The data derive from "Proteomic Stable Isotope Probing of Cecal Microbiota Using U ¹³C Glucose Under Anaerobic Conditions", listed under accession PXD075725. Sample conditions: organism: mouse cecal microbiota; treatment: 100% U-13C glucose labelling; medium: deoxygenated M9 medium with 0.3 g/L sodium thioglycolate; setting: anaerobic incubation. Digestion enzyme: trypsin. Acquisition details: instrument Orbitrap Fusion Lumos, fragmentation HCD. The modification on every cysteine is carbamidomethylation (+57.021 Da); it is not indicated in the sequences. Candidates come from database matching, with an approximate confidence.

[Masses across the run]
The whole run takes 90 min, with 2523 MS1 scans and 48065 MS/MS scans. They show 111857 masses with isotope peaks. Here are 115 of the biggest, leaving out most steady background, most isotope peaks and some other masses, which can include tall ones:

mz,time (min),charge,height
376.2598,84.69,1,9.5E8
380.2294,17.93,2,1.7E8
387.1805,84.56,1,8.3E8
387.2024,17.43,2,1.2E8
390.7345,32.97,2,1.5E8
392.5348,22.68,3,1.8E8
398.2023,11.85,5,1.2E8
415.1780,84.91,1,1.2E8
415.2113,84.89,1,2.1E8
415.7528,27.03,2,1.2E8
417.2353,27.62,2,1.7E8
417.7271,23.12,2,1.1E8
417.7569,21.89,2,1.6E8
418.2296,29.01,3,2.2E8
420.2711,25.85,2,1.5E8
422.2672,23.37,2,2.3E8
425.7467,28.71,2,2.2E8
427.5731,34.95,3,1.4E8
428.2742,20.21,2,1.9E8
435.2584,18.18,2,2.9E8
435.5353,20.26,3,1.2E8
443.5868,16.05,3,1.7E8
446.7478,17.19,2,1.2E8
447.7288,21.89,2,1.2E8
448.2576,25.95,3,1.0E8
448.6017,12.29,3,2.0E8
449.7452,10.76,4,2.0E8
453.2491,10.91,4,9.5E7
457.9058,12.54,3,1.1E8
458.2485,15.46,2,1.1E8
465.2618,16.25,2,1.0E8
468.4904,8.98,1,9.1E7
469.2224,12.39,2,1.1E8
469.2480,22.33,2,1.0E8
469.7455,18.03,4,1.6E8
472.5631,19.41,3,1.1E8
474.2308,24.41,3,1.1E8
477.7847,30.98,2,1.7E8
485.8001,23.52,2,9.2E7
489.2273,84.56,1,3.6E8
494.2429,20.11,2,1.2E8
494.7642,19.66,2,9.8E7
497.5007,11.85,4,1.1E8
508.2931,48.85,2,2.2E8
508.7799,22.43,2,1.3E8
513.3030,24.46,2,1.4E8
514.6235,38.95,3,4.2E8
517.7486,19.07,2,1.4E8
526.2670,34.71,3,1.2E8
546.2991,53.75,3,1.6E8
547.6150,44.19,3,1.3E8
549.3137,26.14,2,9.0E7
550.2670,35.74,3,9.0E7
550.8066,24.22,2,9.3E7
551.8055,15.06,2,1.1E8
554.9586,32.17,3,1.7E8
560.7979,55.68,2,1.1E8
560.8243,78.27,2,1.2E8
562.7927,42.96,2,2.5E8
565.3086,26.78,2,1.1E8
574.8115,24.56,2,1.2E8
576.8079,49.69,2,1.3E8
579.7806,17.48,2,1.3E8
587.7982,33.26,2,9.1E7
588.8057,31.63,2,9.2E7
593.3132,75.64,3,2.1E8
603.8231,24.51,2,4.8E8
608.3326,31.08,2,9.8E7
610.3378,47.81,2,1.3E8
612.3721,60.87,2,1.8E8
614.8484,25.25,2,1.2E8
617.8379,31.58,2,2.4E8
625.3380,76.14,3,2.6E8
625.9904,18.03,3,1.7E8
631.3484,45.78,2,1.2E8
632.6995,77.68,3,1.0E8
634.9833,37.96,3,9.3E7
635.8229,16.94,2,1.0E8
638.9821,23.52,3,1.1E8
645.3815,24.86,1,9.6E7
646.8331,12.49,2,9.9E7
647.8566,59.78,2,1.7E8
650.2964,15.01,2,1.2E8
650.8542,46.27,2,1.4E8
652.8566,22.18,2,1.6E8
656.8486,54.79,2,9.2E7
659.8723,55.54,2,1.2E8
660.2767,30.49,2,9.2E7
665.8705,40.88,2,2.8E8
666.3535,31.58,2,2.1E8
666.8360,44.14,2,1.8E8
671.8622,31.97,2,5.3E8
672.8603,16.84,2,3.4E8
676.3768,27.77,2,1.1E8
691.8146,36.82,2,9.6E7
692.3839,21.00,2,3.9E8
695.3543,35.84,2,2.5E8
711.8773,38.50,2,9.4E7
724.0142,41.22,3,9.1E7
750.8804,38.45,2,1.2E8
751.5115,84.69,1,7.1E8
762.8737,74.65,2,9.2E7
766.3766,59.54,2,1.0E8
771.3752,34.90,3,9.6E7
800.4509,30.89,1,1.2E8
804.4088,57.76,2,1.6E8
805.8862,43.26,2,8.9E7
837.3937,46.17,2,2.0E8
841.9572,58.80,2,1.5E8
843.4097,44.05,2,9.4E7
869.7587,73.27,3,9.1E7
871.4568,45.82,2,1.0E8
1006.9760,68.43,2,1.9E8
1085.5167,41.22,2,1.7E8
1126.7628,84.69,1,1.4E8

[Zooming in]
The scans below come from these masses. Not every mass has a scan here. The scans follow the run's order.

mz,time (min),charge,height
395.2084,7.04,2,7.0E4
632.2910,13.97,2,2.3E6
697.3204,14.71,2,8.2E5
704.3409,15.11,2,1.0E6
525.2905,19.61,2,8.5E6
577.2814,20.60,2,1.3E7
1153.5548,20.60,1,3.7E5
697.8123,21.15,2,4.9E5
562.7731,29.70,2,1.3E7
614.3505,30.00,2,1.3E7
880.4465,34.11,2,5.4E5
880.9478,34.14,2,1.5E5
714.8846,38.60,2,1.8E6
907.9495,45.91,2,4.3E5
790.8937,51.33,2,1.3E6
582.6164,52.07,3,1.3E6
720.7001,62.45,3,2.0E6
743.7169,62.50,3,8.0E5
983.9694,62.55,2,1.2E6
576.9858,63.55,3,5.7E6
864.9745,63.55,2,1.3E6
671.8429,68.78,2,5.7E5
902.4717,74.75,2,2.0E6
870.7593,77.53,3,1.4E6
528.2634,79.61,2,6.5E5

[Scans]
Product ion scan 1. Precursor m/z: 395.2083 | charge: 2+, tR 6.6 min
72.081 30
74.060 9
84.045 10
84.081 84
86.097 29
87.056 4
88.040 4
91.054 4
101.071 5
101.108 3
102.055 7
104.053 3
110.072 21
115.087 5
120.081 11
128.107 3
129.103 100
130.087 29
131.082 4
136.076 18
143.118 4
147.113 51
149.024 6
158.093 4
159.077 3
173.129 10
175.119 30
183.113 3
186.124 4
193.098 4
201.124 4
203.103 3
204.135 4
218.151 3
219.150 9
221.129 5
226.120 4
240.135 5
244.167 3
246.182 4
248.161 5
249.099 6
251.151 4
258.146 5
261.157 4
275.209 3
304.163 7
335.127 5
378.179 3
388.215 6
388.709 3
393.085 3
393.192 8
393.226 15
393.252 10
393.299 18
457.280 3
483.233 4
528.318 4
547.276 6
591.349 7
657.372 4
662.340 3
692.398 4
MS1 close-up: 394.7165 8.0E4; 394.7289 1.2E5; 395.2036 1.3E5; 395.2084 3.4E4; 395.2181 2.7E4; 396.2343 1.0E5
Ranked matches: unidentified

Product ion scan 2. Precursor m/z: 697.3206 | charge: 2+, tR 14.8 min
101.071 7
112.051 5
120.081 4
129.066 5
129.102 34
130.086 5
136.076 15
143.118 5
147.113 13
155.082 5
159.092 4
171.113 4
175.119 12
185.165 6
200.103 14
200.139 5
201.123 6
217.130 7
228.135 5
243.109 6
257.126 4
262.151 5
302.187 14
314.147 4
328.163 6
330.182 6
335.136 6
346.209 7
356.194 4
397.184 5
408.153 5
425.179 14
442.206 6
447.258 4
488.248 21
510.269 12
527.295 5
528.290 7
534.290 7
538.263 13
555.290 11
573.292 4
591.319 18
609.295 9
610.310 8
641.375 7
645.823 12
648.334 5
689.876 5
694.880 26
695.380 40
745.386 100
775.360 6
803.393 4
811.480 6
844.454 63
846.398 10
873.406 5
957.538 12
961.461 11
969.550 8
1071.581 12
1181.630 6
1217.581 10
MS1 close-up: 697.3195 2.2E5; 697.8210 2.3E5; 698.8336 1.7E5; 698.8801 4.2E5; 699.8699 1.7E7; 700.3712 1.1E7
Ranked matches: {"NGYNVAGEAENGAK": "probable, 90%"}
Fragment matches: 147.113 y1, 775.360 y8, 846.398 y9, 335.136 b3, 129.102 y1-H2O, 130.086 y1-NH3, 201.123 y2-NH3, 136.076 Y immonium
Probably co-isolated: KAPEGTGIIAGGPAR/2 at m/z 697.89, with 175.119 y1, 200.139 b2, 528.290 y6, 641.375 y7, 811.480 y9, 969.550 y11

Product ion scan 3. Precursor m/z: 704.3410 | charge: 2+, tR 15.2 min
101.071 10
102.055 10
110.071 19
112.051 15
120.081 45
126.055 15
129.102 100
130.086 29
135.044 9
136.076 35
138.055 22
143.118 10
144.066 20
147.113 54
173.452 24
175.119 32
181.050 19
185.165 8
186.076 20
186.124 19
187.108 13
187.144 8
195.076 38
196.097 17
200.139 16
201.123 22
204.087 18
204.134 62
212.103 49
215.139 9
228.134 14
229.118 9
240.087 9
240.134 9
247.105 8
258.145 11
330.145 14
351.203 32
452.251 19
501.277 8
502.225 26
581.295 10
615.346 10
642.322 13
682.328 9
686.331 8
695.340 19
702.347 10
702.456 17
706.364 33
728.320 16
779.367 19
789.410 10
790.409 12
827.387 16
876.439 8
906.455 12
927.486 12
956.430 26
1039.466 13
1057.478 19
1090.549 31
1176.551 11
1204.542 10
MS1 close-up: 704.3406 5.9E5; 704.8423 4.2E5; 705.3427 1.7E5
Ranked matches: {"TERDPEVETFGK": "confident, 99%"}
Fragment matches: 147.113 y1, 204.134 y2, 351.203 y3, 452.251 y4, 581.295 y5, 906.455 y8, 502.225 b4, 728.320 b6, 827.387 b7, 956.430 b8, 1057.478 b9, 1204.542 b10, 129.102 y1-H2O, 130.086 y1-NH3, 186.124 y2-H2O, 187.108 y2-NH3, 1039.466 b9-H2O, 1176.551 a10, 695.340 precursor-H2O++, 102.055 E immonium, 120.081 F immonium

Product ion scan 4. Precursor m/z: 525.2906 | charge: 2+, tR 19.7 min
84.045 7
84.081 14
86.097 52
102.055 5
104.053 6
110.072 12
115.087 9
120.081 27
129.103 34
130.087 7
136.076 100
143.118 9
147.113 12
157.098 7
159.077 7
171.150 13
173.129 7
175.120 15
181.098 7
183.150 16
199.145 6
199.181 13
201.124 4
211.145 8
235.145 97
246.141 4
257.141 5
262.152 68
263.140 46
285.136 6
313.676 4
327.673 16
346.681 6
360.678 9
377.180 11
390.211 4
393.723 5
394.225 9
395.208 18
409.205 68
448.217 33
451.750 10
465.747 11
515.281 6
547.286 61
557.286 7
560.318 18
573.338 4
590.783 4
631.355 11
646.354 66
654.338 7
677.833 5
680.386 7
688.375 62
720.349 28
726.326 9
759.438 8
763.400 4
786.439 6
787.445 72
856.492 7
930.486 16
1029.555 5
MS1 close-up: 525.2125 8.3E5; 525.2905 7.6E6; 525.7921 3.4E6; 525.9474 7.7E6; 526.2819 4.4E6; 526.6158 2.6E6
Ranked matches: {"YVVGAGINTR": "confident, 99%"}
Fragment matches: 175.120 y1, 390.211 y3, 560.318 y5, 631.355 y6, 688.375 y7, 787.445 y8, 394.225 y8++, 263.140 b2, 547.286 b6, 235.145 a2, 129.103 int VG-CO, 157.098 int VG, 171.150 int VV-CO, 199.145 int VV, 86.097 L/I immonium, 136.076 Y immonium
Probably co-isolated: KGHAYYPIVVADSR/3 at m/z 525.95, with 262.152 y2, 377.180 y3, 448.217 y4, 557.286 b5, 646.354 y6, 720.349 b6, 759.438 y7, 856.492 y8, 930.486 b8, 1029.555 b9

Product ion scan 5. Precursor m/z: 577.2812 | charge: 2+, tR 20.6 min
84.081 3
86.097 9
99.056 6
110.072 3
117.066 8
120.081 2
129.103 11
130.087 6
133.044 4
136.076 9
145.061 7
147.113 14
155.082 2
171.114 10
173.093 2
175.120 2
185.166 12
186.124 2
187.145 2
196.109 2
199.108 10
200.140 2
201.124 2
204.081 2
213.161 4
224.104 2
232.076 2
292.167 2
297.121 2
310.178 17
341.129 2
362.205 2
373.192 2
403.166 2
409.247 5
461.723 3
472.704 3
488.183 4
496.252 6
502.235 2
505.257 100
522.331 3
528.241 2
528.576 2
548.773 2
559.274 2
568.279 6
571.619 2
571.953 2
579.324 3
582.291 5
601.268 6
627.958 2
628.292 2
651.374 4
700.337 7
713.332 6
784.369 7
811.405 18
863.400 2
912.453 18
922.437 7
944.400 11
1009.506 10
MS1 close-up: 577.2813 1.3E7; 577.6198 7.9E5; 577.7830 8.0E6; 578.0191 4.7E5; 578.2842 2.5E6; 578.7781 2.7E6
Ranked matches: {"GSPTCELVYK": "confident, 99%"}
Fragment matches: 147.113 y1, 310.178 y2, 409.247 y3, 522.331 y4, 651.374 y5, 811.405 y6, 912.453 y7, 1009.506 y8, 505.257 y8++, 548.773 y9++, 145.061 b2, 129.103 y1-H2O, 130.087 y1-NH3, 292.167 y2-H2O, 496.252 y8-H2O++, 224.104 b3-H2O, 117.066 a2, 568.279 precursor-H2O++, 171.114 int PT-CO, 185.166 int LV-CO, 199.108 int PT, 213.161 int LV, 403.166 int CEL, 488.183 int PTCE, 502.235 int CELV, 601.268 int PTCEL, 700.337 int PTCELV, 84.081 K-NH3 immonium, 86.097 L/I immonium, 133.044 C(cam) immonium, 136.076 Y immonium

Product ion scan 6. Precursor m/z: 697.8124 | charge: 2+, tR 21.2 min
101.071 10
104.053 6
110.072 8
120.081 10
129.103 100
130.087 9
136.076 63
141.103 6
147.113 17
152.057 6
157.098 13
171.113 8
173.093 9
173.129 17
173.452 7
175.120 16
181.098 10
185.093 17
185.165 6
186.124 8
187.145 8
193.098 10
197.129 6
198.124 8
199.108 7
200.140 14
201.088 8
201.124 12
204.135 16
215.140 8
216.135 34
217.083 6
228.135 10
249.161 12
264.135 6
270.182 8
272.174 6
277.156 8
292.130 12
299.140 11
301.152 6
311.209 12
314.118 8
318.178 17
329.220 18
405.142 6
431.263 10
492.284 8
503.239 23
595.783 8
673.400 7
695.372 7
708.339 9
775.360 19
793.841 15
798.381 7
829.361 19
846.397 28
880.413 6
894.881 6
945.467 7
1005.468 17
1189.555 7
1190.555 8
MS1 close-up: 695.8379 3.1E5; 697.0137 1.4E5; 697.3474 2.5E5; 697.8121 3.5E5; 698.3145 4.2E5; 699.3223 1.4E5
Relative to scan 2, the neutral mass is about 0.98 Da heavier. The peaks in common include scan 2's y1, y8 and y9.
Ranked matches: {"N(+0.98)GYNVAGEAENGAK": "likely, 75%", "NGYN(+0.98)VAGEAENGAK": "unlikely, 10%"}
Fragment matches (best match): 147.113 y1, 775.360 y8, 846.397 y9, 945.467 y10, 129.103 y1-H2O, 130.087 y1-NH3, 200.140 y2-H2O, 201.124 y2-NH3, 829.361 y9-NH3, 228.135 int VAG, 136.076 Y immonium

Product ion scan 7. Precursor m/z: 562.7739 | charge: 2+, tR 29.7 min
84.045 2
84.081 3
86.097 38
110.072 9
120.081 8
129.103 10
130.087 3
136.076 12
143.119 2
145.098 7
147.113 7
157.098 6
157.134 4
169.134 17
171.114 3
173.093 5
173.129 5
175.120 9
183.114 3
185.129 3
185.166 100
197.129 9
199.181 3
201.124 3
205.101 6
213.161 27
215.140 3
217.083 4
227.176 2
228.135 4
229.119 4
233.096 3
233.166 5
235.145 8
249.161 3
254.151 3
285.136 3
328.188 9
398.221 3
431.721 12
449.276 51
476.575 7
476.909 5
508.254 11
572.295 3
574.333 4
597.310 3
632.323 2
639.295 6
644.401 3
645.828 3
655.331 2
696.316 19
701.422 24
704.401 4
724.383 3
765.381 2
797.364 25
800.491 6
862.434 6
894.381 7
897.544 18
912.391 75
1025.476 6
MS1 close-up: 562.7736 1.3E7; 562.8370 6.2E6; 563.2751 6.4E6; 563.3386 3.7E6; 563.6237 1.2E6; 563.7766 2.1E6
Ranked matches: {"VIDTGMGFER": "confident, 99%"}
Fragment matches: 175.120 y1, 508.254 y4, 639.295 y5, 696.316 y6, 797.364 y7, 912.391 y8, 1025.476 y9, 213.161 b2, 328.188 b3, 894.381 y8-H2O, 185.166 a2, 201.124 int ID-CO, 217.083 int DT, 229.119 int ID, 84.045 E-H2O immonium, 86.097 L/I immonium, 120.081 F immonium
Probably co-isolated: AGVPVGPVLSTK/2 at m/z 562.84, with 147.113 y1, 228.135 b3, 644.401 y6, 701.422 y7, 800.491 y8, 897.544 y9

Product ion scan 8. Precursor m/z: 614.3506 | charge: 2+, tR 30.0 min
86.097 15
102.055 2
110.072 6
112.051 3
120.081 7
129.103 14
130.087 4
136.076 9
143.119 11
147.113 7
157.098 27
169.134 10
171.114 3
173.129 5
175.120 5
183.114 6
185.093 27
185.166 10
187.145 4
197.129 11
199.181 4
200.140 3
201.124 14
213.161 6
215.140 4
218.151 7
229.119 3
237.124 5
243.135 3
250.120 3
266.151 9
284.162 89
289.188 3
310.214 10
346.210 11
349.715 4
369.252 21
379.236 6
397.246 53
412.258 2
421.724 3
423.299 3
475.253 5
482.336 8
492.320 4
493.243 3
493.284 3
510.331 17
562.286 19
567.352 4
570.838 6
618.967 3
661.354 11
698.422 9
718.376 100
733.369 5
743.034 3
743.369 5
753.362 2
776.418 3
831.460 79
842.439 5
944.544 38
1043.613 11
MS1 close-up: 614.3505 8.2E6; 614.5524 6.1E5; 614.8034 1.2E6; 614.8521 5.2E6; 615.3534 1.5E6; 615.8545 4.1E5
Ranked matches: {"SPVILGVSEGAAK": "confident, 99%"}
Fragment matches: 147.113 y1, 218.151 y2, 289.188 y3, 346.210 y4, 475.253 y5, 562.286 y6, 661.354 y7, 718.376 y8, 831.460 y9, 944.544 y10, 1043.613 y11, 570.838 y12++, 185.093 b2, 284.162 b3, 397.246 b4, 510.331 b5, 567.352 b6, 129.103 y1-H2O, 130.087 y1-NH3, 200.140 y2-H2O, 201.124 y2-NH3, 266.151 b3-H2O, 379.236 b4-H2O, 492.320 b5-H2O, 157.098 a2, 369.252 a4, 482.336 a5, 143.119 int LG-CO, 169.134 int PV-CO, 171.114 int LG, 185.166 int VI-CO, 197.129 int PV, 213.161 int VI, 310.214 int PVI, 423.299 int PVIL, 86.097 L/I immonium, 102.055 E immonium

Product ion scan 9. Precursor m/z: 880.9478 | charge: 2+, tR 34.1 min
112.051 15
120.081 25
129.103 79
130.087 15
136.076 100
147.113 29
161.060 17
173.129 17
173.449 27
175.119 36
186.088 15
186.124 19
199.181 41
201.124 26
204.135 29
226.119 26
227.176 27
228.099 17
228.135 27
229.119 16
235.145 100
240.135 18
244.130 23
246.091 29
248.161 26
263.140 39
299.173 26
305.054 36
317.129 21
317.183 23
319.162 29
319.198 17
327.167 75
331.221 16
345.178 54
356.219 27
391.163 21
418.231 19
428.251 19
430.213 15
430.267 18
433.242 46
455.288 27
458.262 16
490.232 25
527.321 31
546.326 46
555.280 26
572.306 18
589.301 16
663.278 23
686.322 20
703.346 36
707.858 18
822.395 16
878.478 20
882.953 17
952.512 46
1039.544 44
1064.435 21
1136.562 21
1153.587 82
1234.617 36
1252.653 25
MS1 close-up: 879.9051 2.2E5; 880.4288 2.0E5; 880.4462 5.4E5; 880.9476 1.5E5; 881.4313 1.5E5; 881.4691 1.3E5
Ranked matches: {"VYSGSINSGSYVLNATK picked at isotope +1": "confident, 99%"}
Fragment matches: 147.113 y1, 248.161 y2, 319.198 y3, 433.242 y4, 546.326 y5, 952.512 y9, 1039.544 y10, 1153.587 y11, 263.140 b2, 129.103 y1-H2O, 130.087 y1-NH3, 1136.562 y11-NH3, 822.395 y16-NH3++, 589.301 b6-H2O, 703.346 b7-H2O, 235.145 a2, 299.173 int LNA, 345.178 int SGSI, 136.076 Y immonium

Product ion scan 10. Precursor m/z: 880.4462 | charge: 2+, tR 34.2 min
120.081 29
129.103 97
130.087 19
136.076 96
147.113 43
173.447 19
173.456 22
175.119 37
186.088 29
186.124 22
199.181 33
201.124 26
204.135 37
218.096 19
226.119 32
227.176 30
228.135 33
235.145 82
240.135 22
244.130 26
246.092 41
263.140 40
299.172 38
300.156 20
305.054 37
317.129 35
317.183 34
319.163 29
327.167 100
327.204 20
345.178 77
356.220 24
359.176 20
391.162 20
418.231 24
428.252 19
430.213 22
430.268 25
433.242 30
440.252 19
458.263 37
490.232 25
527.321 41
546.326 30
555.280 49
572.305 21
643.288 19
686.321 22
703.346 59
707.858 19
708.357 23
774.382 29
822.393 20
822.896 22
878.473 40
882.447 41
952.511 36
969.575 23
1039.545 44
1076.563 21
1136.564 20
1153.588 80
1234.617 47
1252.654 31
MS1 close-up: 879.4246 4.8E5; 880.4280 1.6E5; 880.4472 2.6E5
Ranked matches: {"VYSGSINSGSYVLNATK": "probable, 90%"}
Fragment matches: 147.113 y1, 433.242 y4, 546.326 y5, 952.511 y9, 1039.545 y10, 1153.588 y11, 263.140 b2, 129.103 y1-H2O, 130.087 y1-NH3, 878.473 y8-NH3, 1136.564 y11-NH3, 703.346 b7-H2O, 235.145 a2, 299.172 int LNA, 327.204 int VLN, 345.178 int SGSI, 136.076 Y immonium

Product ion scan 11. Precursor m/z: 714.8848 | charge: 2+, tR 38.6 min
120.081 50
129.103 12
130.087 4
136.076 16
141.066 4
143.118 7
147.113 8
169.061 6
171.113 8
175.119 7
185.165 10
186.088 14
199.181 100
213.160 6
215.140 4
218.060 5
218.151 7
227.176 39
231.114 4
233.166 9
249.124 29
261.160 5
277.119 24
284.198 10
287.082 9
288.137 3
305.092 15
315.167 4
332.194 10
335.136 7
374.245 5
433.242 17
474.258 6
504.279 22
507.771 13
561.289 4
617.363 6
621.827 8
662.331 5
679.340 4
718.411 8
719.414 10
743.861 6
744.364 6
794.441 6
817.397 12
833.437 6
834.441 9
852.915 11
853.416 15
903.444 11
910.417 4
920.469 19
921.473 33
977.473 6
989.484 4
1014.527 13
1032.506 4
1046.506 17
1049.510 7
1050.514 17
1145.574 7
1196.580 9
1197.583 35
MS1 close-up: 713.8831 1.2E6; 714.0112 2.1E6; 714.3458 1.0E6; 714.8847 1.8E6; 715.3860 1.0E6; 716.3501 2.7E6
Ranked matches: {"AVIVGGGNVAMDAVR": "probable, 90%"}
Fragment matches: 175.119 y1, 662.331 y6, 989.484 y10, 1046.506 y11, 1145.574 y12, 171.113 b2, 284.198 b3, 143.118 a2

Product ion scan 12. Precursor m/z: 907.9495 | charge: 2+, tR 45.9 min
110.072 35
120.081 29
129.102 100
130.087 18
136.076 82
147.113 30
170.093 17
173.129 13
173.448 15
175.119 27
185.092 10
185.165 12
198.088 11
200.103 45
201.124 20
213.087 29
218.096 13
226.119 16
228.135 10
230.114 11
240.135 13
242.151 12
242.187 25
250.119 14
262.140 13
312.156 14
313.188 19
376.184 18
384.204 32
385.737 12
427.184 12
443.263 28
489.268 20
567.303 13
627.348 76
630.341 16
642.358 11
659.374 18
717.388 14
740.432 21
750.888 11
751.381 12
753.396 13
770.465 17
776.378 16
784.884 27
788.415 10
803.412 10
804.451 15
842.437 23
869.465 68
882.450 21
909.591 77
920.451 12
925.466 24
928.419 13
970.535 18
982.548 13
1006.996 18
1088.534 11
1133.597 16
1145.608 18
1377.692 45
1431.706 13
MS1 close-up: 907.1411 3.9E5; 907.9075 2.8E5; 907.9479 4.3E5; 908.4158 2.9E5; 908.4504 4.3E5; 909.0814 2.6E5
Ranked matches: {"VFHSQEEAVEGILNDK": "confident, 99%"}
Fragment matches: 147.113 y1, 262.140 y2, 376.184 y3, 489.268 y4, 659.374 y6, 788.415 y7, 1431.706 y13, 784.884 y14++, 384.204 b3, 928.419 b8, 129.102 y1-H2O, 130.087 y1-NH3, 776.378 y14-NH3++, 110.072 H immonium, 120.081 F immonium

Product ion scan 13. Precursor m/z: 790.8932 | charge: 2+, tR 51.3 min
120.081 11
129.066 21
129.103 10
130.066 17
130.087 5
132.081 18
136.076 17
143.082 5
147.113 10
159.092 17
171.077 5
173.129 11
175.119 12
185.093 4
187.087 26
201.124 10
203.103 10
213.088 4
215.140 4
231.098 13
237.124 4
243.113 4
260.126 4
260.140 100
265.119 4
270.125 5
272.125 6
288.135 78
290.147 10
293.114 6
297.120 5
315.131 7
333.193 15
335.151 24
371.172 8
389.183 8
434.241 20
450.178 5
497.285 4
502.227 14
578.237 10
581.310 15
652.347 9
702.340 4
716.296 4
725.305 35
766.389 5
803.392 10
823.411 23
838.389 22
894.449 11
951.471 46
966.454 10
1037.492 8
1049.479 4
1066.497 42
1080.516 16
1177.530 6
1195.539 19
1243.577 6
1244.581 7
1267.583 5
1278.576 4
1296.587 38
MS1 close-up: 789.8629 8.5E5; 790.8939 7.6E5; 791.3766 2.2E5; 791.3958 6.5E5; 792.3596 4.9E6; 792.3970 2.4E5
Ranked matches: {"SLLTEAYTTVPDDR": "probable, 90%"}
Fragment matches: 175.119 y1, 290.147 y2, 502.227 y4, 702.340 y6, 803.392 y7, 966.454 y8, 1037.492 y9, 1267.583 y11, 201.124 b2, 173.129 a2, 136.076 Y immonium

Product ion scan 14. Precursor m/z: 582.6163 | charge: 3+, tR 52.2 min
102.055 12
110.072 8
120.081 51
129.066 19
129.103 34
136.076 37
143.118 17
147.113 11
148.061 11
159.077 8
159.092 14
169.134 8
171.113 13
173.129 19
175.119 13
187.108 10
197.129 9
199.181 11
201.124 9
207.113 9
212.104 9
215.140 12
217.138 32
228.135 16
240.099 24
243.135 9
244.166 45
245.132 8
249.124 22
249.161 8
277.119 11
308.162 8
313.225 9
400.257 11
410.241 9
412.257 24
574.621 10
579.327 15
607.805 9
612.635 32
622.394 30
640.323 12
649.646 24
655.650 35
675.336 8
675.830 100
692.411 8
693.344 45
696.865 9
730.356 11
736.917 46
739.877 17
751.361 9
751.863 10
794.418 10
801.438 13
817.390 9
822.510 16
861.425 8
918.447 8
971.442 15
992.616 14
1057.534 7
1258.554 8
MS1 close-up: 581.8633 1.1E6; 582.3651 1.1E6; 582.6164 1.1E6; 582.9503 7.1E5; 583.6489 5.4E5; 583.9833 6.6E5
Ranked matches: {"EILESHGYEGAATGSPK": "possible, 50%"}
Fragment matches: 147.113 y1, 244.166 y2, 243.135 b2, 129.103 y1-H2O, 102.055 a1, 215.140 a2, 110.072 H immonium, 136.076 Y immonium

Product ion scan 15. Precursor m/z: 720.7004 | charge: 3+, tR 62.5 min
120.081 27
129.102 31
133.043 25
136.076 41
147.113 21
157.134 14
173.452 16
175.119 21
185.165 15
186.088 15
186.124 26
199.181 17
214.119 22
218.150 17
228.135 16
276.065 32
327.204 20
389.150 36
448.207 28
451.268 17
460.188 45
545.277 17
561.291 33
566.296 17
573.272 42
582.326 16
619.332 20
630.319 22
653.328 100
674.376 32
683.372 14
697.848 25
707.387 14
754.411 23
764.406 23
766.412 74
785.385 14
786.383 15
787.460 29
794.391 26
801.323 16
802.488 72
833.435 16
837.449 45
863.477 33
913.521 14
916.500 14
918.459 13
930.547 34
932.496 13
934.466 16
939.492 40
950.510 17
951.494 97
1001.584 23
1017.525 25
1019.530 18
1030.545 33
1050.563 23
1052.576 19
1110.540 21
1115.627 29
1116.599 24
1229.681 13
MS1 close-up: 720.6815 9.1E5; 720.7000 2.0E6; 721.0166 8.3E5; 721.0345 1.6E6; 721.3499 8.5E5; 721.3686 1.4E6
Ranked matches: {"VSGGLHGVGVSCVNALSDYLR": "confident, 99%"}
Fragment matches: 175.119 y1, 451.268 y3, 566.296 y4, 653.328 y5, 766.412 y6, 837.449 y7, 951.494 y8, 1050.563 y9, 707.387 b8, 764.406 b9, 863.477 b10, 950.510 b11, 1110.540 b12, 697.848 b15++, 934.466 y8-NH3, 932.496 b11-H2O, 214.119 int GVG, 228.135 int GGL, 133.043 C(cam) immonium, 136.076 Y immonium

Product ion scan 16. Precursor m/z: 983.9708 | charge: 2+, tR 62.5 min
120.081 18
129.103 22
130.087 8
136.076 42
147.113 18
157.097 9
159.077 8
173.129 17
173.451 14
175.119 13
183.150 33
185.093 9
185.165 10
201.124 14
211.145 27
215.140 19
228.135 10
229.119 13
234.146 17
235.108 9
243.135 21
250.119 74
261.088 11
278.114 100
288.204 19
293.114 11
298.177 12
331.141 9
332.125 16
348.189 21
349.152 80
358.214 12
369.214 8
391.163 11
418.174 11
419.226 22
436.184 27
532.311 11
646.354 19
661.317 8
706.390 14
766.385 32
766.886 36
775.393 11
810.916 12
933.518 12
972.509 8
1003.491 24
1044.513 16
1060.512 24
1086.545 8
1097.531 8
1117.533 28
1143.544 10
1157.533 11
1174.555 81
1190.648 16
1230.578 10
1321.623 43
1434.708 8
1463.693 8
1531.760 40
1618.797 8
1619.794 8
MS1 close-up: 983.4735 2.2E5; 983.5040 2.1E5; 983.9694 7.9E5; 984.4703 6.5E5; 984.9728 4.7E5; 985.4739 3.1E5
Ranked matches: {"NYASPLFGGGPMENLANSK": "confident, 99%"}
Fragment matches: 147.113 y1, 234.146 y2, 348.189 y3, 419.226 y4, 532.311 y5, 646.354 y6, 775.393 y7, 1003.491 y9, 1060.512 y10, 1117.533 y11, 1174.555 y12, 1321.623 y13, 661.317 y13++, 1434.708 y14, 1531.760 y15, 766.385 y15++, 1618.797 y16, 278.114 b2, 349.152 b3, 436.184 b4, 129.103 y1-H2O, 130.087 y1-NH3, 1157.533 y12-NH3, 261.088 b2-NH3, 331.141 b3-H2O, 332.125 b3-NH3, 418.174 b4-H2O, 250.119 a2, 157.097 int SP-CO, 159.077 int AS, 183.150 int PL-CO, 185.093 int SP, 211.145 int PL, 228.135 int NL, 235.108 int YA, 298.177 int SPL, 358.214 int PLF, 369.214 int ASPL, 120.081 F immonium, 136.076 Y immonium, 766.886 y15++ 13C, 1619.794 y16 13C

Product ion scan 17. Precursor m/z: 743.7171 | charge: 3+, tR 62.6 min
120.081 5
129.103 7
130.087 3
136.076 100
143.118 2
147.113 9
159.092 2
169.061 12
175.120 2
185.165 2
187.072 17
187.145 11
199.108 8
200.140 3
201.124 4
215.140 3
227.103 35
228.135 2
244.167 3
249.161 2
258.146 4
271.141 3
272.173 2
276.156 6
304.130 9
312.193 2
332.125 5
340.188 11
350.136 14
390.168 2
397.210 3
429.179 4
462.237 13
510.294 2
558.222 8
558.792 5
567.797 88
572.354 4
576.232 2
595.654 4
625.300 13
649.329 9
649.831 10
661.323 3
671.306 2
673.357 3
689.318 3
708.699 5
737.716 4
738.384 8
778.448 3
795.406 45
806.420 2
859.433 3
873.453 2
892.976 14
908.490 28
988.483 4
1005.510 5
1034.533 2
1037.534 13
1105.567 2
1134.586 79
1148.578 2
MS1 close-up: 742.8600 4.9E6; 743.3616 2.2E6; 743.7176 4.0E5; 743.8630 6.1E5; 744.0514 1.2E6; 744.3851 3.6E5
Ranked matches: {"QNYLDGKPVYCIYVAIGQK": "possible, 60%"}
Fragment matches: 147.113 y1, 778.448 y7, 129.103 y1-H2O, 130.087 y1-NH3, 258.146 y2-NH3, 1034.533 y9-NH3, 737.716 precursor-H2O+++, 136.076 Y immonium
Probably co-isolated: EGYPEIGLYWEK/2 at m/z 742.36, with 187.072 b2, 276.156 y2, 350.136 b3, 462.237 y3, 576.232 b5, 625.300 y4, 689.318 b6, 738.384 y5, 795.406 y6, 908.490 y7, 1037.534 y8, 1134.586 y9

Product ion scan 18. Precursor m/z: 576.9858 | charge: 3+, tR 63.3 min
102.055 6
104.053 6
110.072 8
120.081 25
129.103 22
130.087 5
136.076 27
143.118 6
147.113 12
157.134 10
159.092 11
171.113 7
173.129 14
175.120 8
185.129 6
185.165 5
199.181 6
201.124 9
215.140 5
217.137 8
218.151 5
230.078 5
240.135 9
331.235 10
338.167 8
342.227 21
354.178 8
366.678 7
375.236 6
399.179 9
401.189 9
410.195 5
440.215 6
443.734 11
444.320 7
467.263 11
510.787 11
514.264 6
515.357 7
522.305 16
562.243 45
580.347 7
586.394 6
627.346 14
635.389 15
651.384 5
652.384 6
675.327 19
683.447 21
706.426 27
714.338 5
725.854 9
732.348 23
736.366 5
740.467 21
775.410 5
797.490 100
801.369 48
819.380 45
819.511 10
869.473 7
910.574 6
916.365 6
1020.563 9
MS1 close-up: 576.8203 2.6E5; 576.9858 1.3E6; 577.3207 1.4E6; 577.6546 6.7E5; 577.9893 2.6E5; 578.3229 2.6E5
Ranked matches: {"HGGFYLGSIGGPAAILAK": "confident, 99%"}
Fragment matches: 147.113 y1, 218.151 y2, 331.235 y3, 444.320 y4, 515.357 y5, 586.394 y6, 683.447 y7, 342.227 y7++, 740.467 y8, 797.490 y9, 910.574 y10, 399.179 b4, 562.243 b5, 675.327 b6, 338.167 b6++, 732.348 b7, 366.678 b7++, 819.380 b8, 410.195 b8++, 129.103 y1-H2O, 130.087 y1-NH3, 201.124 y2-NH3, 714.338 b7-H2O, 801.369 b8-H2O, 401.189 b8-H2O++, 143.118 int LG-CO, 157.134 int AI-CO, 171.113 int LG, 185.129 int AI, 240.135 int PAA, 110.072 H immonium, 120.081 F immonium, 136.076 Y immonium
Probably co-isolated: LRDEIIEMGIIPPIKDWHK/4 at m/z 576.57, with 514.264 b4, 627.346 b5, 869.473 b7, 1020.563 y8

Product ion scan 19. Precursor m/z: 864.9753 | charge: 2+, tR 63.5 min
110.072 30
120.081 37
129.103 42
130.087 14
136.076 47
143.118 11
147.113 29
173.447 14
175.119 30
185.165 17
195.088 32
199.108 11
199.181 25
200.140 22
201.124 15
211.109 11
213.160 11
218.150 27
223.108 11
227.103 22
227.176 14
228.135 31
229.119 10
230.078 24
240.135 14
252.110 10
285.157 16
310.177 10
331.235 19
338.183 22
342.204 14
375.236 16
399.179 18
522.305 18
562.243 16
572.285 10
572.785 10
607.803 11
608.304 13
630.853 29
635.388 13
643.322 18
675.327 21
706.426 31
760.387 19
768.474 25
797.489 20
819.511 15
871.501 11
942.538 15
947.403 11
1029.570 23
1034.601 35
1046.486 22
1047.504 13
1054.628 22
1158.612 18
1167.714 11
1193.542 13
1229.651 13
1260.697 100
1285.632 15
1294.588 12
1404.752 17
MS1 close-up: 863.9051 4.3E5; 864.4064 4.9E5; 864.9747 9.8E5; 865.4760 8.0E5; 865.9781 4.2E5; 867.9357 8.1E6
The same neutral mass as scan 18, in a different charge state and at about the same time. Recurring here: that scan's b4, b5, b6, y1, y2, y3 and y9.
Ranked matches: {"HGGFYLGSIGGPAAILAK": "confident, 99%"}
Fragment matches: 147.113 y1, 218.150 y2, 331.235 y3, 797.489 y9, 1054.628 y12, 1167.714 y13, 195.088 b2, 252.110 b3, 399.179 b4, 562.243 b5, 675.327 b6, 572.285 b12++, 607.803 b13++, 1285.632 b14, 643.322 b14++, 129.103 y1-H2O, 130.087 y1-NH3, 200.140 y2-H2O, 201.124 y2-NH3, 228.135 int IGG, 240.135 int PAA, 110.072 H immonium, 120.081 F immonium, 136.076 Y immonium, 572.785 b12++ 13C, 608.304 b13++ 13C

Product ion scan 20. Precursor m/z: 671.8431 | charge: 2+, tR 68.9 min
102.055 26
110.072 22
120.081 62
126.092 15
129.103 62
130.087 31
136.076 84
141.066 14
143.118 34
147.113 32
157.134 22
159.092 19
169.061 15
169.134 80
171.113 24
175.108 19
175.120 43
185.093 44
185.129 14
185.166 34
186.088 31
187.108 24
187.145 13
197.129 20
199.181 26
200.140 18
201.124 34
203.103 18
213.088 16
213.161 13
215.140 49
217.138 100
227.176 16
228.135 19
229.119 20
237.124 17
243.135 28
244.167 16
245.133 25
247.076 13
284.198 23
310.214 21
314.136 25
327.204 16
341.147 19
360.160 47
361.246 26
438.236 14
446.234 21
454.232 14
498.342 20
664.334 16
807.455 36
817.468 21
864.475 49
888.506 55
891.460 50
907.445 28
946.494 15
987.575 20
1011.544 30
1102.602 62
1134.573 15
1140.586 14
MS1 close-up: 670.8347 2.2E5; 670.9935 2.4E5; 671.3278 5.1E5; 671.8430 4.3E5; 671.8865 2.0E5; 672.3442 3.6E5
Ranked matches: {"TTEFGPFLQFR": "confident, 99%"}
Fragment matches: 175.120 y1, 807.455 y6, 864.475 y7, 1011.544 y8, 1140.586 y9, 203.103 b2, 185.093 b2-H2O, 314.136 b3-H2O, 175.108 a2, 102.055 E immonium, 120.081 F immonium

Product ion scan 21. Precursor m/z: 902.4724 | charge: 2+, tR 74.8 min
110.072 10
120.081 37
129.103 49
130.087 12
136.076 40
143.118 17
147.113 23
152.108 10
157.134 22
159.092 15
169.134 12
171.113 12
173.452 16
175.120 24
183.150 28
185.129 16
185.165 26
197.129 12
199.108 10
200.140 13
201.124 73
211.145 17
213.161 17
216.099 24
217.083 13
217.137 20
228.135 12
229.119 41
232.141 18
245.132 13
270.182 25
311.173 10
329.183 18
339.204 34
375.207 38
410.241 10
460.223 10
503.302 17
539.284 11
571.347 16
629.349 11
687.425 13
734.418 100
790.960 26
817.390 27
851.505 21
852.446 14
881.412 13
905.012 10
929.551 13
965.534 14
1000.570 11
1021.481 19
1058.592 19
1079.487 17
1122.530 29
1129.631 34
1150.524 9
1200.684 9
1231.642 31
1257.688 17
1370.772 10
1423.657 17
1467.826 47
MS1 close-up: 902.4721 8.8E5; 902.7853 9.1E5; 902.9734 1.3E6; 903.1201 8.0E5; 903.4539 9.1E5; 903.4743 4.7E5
Ranked matches: {"MITNLPVMFGEPDIVK": "likely, 70%"}
Fragment matches: 147.113 y1, 571.347 y5, 1231.642 y11, 245.132 b2, 460.223 b4, 129.103 y1-H2O, 130.087 y1-NH3, 217.137 a2, 120.081 F immonium

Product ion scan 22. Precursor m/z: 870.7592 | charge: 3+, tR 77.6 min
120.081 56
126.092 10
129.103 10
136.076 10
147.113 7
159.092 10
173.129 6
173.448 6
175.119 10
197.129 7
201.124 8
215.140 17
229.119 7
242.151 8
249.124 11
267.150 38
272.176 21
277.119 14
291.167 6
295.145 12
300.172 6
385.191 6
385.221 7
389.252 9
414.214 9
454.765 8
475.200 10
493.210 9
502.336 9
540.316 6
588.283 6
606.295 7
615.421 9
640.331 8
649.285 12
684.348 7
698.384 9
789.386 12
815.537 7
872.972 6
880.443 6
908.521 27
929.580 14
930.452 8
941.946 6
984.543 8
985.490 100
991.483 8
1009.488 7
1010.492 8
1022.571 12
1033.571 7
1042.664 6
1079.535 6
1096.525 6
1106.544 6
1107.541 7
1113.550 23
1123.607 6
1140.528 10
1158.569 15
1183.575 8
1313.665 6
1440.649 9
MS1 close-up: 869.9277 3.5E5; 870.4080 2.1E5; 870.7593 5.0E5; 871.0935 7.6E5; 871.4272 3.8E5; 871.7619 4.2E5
Ranked matches: {"FFGTNALSQFMDQTNPLAEITHK": "probable, 90%"}
Fragment matches: 147.113 y1, 385.221 y3, 698.384 y6, 908.521 y8, 454.765 y8++, 1022.571 y9, 1123.607 y10, 930.452 y16++, 1079.535 y19++, 1158.569 y21++, 295.145 b2, 1113.550 b10, 129.103 y1-H2O, 267.150 a2, 120.081 F immonium

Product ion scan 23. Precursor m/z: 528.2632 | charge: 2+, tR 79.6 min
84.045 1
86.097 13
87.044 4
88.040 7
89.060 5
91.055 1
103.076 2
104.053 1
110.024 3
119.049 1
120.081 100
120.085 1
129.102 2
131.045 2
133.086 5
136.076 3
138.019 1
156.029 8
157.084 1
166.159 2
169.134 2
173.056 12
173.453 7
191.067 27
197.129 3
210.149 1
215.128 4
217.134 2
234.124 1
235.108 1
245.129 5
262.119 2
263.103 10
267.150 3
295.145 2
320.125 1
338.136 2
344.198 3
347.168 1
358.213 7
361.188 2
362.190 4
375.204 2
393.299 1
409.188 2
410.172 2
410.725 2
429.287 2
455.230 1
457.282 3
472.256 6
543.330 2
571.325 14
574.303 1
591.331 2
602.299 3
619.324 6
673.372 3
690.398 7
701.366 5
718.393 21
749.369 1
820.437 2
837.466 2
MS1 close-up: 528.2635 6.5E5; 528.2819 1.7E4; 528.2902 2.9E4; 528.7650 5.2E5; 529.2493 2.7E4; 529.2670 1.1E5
Ranked matches: {"VPFLNFFDG": "possible, 50%", "VPFINFFDG": "possible, 50%"}
Fragment matches (best match): 191.067 y2, 338.136 y3, 197.129 b2, 344.198 b3, 457.282 b4, 571.325 b5, 718.393 b6, 173.056 y2-H2O, 320.125 y3-H2O, 701.366 b6-NH3, 169.134 a2, 429.287 a4, 543.330 a5, 690.398 a6, 217.134 int PF-CO, 234.124 int NF-CO, 235.108 int FD-CO, 245.129 int PF, 262.119 int NF, 263.103 int FD, 267.150 int FF-CO, 295.145 int FF, 358.213 int PFL, 375.204 int FLN, 409.188 int NFF, 410.172 int FFD, 472.256 int PFLN, 619.324 int PFLNF, 86.097 L/I immonium, 88.040 D immonium, 120.081 F immonium

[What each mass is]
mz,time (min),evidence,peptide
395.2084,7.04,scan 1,unknown
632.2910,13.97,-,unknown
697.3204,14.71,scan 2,NGYNVAGEAENGAK
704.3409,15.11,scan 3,TERDPEVETFGK
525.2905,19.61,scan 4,YVVGAGINTR
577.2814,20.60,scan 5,GSPTCELVYK
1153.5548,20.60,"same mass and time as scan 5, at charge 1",GSPTCELVYK
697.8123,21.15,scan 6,N(+0.98)GYNVAGEAENGAK (site uncertain)
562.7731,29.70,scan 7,VIDTGMGFER
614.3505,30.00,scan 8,SPVILGVSEGAAK
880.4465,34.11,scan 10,VYSGSINSGSYVLNATK
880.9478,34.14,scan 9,VYSGSINSGSYVLNATK picked at isotope +1
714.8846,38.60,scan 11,AVIVGGGNVAMDAVR
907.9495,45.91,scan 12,VFHSQEEAVEGILNDK
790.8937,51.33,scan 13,SLLTEAYTTVPDDR
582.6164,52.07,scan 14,EILESHGYEGAATGSPK (uncertain)
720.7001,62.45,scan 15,VSGGLHGVGVSCVNALSDYLR
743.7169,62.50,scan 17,QNYLDGKPVYCIYVAIGQK (uncertain)
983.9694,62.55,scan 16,NYASPLFGGGPMENLANSK
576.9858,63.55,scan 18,HGGFYLGSIGGPAAILAK
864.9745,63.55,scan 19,HGGFYLGSIGGPAAILAK
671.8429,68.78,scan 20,TTEFGPFLQFR
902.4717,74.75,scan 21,MITNLPVMFGEPDIVK (uncertain)
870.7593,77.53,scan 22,FFGTNALSQFMDQTNPLAEITHK
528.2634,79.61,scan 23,VPFLNFFDG (I or L uncertain)